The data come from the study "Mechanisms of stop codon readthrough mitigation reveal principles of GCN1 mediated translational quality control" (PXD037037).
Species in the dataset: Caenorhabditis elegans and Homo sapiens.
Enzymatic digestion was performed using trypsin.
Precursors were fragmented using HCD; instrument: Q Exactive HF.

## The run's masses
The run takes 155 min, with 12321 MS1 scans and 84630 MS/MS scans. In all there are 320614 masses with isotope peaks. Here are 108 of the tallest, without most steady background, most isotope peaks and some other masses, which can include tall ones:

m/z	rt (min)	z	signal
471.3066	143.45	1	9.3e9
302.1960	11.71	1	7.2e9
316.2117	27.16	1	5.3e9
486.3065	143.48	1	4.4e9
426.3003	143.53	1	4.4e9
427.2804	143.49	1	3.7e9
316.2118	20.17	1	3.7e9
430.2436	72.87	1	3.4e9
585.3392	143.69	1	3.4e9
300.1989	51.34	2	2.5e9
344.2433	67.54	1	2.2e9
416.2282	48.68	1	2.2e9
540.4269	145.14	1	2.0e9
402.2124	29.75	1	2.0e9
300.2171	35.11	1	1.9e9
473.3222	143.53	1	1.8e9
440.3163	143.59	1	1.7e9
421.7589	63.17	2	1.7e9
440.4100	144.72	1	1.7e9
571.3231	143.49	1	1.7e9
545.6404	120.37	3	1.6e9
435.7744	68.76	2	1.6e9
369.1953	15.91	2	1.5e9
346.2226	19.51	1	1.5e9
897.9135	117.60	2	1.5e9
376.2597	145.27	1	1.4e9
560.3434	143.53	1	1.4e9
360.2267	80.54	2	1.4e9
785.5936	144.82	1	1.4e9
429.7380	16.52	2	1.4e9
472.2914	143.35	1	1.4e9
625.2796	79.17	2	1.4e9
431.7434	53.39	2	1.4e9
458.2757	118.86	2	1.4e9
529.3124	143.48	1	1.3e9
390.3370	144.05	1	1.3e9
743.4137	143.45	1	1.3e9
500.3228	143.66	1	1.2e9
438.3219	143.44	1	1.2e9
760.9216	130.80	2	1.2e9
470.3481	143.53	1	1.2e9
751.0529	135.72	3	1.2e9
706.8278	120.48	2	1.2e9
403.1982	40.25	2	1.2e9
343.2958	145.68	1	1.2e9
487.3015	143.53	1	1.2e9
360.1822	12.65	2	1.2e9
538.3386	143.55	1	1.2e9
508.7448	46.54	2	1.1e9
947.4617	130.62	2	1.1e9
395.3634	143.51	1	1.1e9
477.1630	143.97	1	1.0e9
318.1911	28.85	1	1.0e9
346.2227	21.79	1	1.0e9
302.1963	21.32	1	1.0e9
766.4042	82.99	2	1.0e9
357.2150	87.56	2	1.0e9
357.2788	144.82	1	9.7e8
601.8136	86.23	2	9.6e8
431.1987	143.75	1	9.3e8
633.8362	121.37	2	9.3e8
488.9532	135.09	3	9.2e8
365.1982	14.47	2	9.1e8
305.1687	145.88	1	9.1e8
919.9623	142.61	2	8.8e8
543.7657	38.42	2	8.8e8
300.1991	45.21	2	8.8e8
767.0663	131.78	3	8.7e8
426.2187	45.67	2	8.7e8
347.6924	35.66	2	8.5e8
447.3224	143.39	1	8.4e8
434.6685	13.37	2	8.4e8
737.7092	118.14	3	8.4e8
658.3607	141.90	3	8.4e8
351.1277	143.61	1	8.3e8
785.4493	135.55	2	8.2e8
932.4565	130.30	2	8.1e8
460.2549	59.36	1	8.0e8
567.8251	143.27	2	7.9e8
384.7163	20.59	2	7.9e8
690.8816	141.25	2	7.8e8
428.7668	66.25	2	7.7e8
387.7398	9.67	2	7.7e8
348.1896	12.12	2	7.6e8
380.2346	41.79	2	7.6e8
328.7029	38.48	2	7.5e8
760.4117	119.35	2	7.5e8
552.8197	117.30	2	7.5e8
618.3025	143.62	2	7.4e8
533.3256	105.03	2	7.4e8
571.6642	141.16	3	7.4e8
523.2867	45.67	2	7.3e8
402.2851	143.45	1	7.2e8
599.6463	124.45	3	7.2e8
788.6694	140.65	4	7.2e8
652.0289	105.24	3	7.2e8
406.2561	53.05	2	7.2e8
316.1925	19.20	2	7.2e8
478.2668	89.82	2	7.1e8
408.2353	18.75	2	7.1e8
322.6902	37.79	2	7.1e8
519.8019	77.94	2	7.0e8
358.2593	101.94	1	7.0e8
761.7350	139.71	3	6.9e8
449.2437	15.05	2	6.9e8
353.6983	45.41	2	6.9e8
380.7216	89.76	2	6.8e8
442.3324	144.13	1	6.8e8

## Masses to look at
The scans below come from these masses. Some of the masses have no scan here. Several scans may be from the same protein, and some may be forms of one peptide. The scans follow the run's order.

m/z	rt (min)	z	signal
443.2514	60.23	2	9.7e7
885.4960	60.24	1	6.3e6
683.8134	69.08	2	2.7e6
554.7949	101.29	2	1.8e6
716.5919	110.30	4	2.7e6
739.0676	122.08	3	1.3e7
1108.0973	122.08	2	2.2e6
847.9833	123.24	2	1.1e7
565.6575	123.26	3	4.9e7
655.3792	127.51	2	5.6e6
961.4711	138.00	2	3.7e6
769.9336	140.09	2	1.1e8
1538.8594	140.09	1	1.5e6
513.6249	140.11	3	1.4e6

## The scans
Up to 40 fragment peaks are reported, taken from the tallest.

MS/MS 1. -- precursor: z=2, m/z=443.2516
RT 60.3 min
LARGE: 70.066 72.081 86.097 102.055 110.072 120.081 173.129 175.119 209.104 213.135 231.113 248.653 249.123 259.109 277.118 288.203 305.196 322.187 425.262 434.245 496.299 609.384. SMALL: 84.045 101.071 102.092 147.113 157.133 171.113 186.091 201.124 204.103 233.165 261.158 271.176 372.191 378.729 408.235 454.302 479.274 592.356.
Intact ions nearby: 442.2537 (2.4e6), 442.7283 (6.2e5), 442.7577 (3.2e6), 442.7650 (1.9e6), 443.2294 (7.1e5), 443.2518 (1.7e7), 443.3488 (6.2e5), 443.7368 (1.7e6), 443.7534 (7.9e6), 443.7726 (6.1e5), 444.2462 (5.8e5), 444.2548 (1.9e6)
Ion assignments:
175.119 → y1
288.203 → y2
425.262 → y3
496.299 → y4
248.653 → y4++
609.384 → y5
305.196 → y5++
378.729 → y6++
277.118 → b2
271.176 → y2-NH3
408.235 → y3-NH3
479.274 → y4-NH3
592.356 → y5-NH3
259.109 → b2-H2O
372.191 → b3-H2O
102.055 → a1
249.123 → a2
434.245 → prec-H2O++
209.104 → int. AH
233.165 → int. FL-CO
261.158 → int. FL
322.187 → int. LAH
84.045 → imm E-H2O
86.097 → imm L/I
110.072 → imm H
120.081 → imm F
Peptide call: EFLAHLR, 99%
Source protein: ATP synthase subunit alpha, mitochondrial (atp-1, Q9XXK1)

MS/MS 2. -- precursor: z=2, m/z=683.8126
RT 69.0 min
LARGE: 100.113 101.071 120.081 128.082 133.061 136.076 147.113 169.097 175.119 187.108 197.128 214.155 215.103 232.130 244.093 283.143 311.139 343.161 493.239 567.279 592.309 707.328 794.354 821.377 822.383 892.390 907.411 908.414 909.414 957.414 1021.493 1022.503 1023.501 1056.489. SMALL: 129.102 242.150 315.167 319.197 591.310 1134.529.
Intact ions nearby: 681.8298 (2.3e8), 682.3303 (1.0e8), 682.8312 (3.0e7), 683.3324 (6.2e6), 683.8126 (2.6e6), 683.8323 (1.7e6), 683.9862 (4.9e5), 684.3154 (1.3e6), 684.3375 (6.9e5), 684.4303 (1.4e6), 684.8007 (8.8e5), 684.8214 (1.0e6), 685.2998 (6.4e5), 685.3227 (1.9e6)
Ion assignments:
147.113 → y1
319.197 → y3
794.354 → y8
957.414 → y9
1056.489 → y10
311.139 → b2
129.102 → y1-H2O
283.143 → a2
120.081 → imm F
136.076 → imm Y
Peptide call: YFVYSGDTDATK, 99%
Source protein: GDP-Man:Man(3)GlcNAc(2)-PP-Dol alpha-1,2-mannosyltransferase (algn-11, P53993)

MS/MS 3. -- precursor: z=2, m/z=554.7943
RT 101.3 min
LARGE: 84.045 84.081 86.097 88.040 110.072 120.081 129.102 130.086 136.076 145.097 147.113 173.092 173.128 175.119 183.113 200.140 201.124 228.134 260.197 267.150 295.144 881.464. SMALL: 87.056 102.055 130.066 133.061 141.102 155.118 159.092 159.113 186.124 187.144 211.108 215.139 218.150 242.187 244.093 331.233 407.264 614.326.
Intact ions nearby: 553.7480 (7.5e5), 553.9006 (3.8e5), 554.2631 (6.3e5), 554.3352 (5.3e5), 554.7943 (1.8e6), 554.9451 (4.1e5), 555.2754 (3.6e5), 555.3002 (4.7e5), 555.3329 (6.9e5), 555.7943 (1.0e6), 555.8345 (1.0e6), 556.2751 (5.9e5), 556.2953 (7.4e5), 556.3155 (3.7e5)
Ion assignments:
147.113 → y1
218.150 → y2
331.233 → y3
228.134 → b2
129.102 → y1-H2O
130.086 → y1-NH3
201.124 → y2-NH3
211.108 → b2-NH3
87.056 → a1
200.140 → a2
84.081 → imm K-NH3
86.097 → imm L/I
136.076 → imm Y
159.092 → imm W
Peptide call: NLYNWSIAK, 99%
Source protein: tRNA (guanine-N(7)-)-methyltransferase non-catalytic subunit (wdr-4, Q23232)

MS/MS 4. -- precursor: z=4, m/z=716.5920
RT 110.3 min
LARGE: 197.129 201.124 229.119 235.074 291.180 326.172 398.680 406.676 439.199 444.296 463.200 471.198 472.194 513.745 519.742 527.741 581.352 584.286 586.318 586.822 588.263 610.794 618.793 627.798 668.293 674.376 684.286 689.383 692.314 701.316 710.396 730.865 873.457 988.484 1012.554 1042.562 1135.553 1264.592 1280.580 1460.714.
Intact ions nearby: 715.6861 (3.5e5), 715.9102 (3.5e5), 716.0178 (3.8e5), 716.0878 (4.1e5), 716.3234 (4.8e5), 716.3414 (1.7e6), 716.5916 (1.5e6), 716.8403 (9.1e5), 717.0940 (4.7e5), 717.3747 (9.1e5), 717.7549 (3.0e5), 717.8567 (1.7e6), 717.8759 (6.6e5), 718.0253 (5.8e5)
Ion assignments: -
Peptide call: none found

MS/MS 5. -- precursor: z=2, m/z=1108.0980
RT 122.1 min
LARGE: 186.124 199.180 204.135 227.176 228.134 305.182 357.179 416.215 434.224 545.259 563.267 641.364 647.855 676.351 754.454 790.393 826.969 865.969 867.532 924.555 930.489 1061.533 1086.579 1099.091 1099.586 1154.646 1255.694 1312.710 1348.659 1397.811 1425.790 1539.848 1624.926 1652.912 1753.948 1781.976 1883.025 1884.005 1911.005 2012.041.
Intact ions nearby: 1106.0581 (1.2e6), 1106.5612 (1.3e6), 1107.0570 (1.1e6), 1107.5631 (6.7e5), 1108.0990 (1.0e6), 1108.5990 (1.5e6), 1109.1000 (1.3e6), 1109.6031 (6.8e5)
Ion assignments:
204.135 → y2
305.182 → y3
434.224 → y4
563.267 → y5
676.351 → y6
790.393 → y7
1061.533 → y10
1348.659 → y13
865.969 → y16++
930.489 → y17++
227.176 → b2
641.364 → b5
754.454 → b6
867.532 → b7
924.555 → b8
1154.646 → b10
1255.694 → b11
1312.710 → b12
1425.790 → b13
1539.848 → b14
1652.912 → b15
826.969 → b15++
1781.976 → b16
1911.005 → b17
2012.041 → b18
186.124 → y2-H2O
416.215 → y4-H2O
545.259 → y5-H2O
647.855 → b12-H2O++
199.180 → a2
1624.926 → a15
1099.091 → prec-H2O++
1099.586 → prec-NH3++
228.134 → int. IN
357.179 → int. NLE
Peptide call: ILEERILGTETGINLEETGK, 99%
Source protein: ATP synthase subunit alpha, mitochondrial (atp-1, Q9XXK1)

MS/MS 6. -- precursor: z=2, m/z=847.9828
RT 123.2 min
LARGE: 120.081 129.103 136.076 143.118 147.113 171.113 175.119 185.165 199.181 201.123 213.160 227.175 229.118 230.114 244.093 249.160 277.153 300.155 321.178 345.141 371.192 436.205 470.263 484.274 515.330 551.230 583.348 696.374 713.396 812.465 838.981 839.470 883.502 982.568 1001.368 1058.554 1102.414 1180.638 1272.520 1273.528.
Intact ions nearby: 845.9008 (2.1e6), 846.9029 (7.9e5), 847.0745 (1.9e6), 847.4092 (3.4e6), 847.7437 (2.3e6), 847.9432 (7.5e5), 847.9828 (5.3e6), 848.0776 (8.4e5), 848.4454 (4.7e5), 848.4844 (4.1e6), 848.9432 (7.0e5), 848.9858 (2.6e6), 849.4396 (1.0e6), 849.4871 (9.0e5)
Ion assignments:
175.119 → y1
515.330 → y5
883.502 → y9
982.568 → y10
713.396 → b7
812.465 → b8
1180.638 → b12
696.374 → b7-NH3
838.981 → prec-H2O++
839.470 → prec-NH3++
143.118 → int. GL-CO
171.113 → int. GL
185.165 → int. IV-CO
199.181 → int. LL-CO
213.160 → int. IV
227.175 → int. LL
230.114 → int. TGA
Peptide call: RTGAIVDVPVGDGLLGR, 90%
Source protein: ATP synthase subunit alpha, mitochondrial (atp-1, Q9XXK1)

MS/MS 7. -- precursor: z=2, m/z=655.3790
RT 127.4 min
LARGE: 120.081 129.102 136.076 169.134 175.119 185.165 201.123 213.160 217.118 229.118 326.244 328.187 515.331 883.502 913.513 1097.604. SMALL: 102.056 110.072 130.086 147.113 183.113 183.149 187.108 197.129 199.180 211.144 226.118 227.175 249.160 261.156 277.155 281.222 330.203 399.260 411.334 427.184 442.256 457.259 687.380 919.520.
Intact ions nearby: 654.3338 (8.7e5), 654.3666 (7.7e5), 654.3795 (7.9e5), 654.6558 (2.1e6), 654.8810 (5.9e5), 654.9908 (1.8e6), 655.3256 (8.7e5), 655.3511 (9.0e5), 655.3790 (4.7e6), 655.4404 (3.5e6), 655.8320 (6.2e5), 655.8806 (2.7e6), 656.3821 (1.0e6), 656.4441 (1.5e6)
Against scan 6, the neutral mass is about 385.21 Da lighter. The peaks in common include scan 6's y1, y5 and y9. Shifted by that mass: scan 6's b7 to 328.187 (b3 here).
Ion assignments:
175.119 → y1
515.331 → y5
687.380 → y7
883.502 → y9
442.256 → y9++
1097.604 → y11
213.160 → b2
328.187 → b3
185.165 → a2
169.134 → int. VP-CO
197.129 → int. VP
199.180 → int. LL-CO
227.175 → int. LL
Peptide call: IVDVPVGDGLLGR, 99%
Source protein: ATP synthase subunit alpha, mitochondrial (atp-1, Q9XXK1)

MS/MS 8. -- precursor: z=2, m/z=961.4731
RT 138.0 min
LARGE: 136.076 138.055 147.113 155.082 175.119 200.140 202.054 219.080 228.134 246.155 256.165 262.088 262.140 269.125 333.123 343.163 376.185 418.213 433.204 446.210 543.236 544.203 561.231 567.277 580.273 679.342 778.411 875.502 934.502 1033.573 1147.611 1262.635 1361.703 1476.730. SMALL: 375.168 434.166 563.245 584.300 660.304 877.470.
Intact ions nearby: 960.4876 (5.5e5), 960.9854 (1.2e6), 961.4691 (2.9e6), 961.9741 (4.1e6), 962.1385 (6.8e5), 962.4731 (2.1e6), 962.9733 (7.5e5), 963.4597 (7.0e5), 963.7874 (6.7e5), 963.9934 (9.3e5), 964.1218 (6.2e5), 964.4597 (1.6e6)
Ion assignments:
147.113 → y1
262.140 → y2
376.185 → y3
433.204 → y4
580.273 → y5
679.342 → y6
778.411 → y7
877.470 → y8
934.502 → y9
1033.573 → y10
1147.611 → y11
1262.635 → y12
1361.703 → y13
1476.730 → y14
219.080 → b2
333.123 → b3
446.210 → b4
561.231 → b5
660.304 → b6
563.245 → y5-NH3
155.082 → b2-CH4SO
269.125 → b3-CH4SO
544.203 → b5-NH3
418.213 → a4
200.140 → int. NL-CO
228.134 → int. NL
256.165 → int. VGV
262.088 → int. M[+15.9949]N
343.163 → int. NLD
375.168 → int. M[+15.9949]NL
434.166 → int. FGND
Peptide call: AM[+15.9949]NLDVDNVGVVVFGNDK, 99%
Source protein: ATP synthase subunit alpha, mitochondrial (atp-1, Q9XXK1)

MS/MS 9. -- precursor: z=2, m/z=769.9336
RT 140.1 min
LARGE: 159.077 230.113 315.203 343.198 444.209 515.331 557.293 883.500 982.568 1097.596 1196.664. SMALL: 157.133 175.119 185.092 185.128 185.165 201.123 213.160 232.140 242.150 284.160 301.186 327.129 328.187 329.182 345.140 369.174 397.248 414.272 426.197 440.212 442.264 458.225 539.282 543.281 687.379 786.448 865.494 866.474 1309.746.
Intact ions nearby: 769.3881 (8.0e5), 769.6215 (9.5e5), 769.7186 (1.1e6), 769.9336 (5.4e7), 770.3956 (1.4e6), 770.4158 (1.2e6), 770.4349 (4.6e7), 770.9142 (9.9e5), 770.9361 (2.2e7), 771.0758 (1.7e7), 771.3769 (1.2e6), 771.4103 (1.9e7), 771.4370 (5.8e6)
Relative to scan 6, the neutral mass is about 156.10 Da lighter. Shared peaks include that scan's y1, y5, y9 and y10. Moved by the same mass: that scan's b7 to 557.293 (b6 here).
Ion assignments:
175.119 → y1
232.140 → y2
515.331 → y5
687.379 → y7
786.448 → y8
883.500 → y9
982.568 → y10
1097.596 → y11
1196.664 → y12
1309.746 → y13
159.077 → b2
230.113 → b3
343.198 → b4
442.264 → b5
557.293 → b6
865.494 → y9-H2O
866.474 → y9-NH3
539.282 → b6-H2O
315.203 → a4
414.272 → a5
157.133 → int. AI-CO
185.128 → int. AI
185.165 → int. IV-CO
213.160 → int. IV
242.150 → int. GAI
328.187 → int. IVD
369.174 → int. PVGD
426.197 → int. PVGDG
Peptide call: TGAIVDVPVGDGLLGR, 99%
Source protein: ATP synthase subunit alpha, mitochondrial (atp-1, Q9XXK1)

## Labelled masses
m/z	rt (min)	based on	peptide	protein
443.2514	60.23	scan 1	EFLAHLR	atp-1
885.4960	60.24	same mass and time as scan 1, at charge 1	EFLAHLR	atp-1
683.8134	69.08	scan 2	YFVYSGDTDATK	algn-11
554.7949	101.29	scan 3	NLYNWSIAK	wdr-4
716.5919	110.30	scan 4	unknown	-
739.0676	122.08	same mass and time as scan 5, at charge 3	ILEERILGTETGINLEETGK	atp-1
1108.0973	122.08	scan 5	ILEERILGTETGINLEETGK	atp-1
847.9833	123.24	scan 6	RTGAIVDVPVGDGLLGR	atp-1
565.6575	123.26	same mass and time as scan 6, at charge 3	RTGAIVDVPVGDGLLGR	atp-1
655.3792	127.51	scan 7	IVDVPVGDGLLGR	atp-1
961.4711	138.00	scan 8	AM[+15.9949]NLDVDNVGVVVFGNDK	atp-1
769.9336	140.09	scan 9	TGAIVDVPVGDGLLGR	atp-1
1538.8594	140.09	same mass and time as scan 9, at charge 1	TGAIVDVPVGDGLLGR	atp-1
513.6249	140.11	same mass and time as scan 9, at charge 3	TGAIVDVPVGDGLLGR	atp-1

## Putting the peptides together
- Scans 1, 5, 6, 7, 8 and 9: 6 peptides of ATP synthase subunit alpha, mitochondrial (atp-1, Q9XXK1). These scans cover residues 39-58, 91-108, 118-134 and 495-501 of its 538 residues.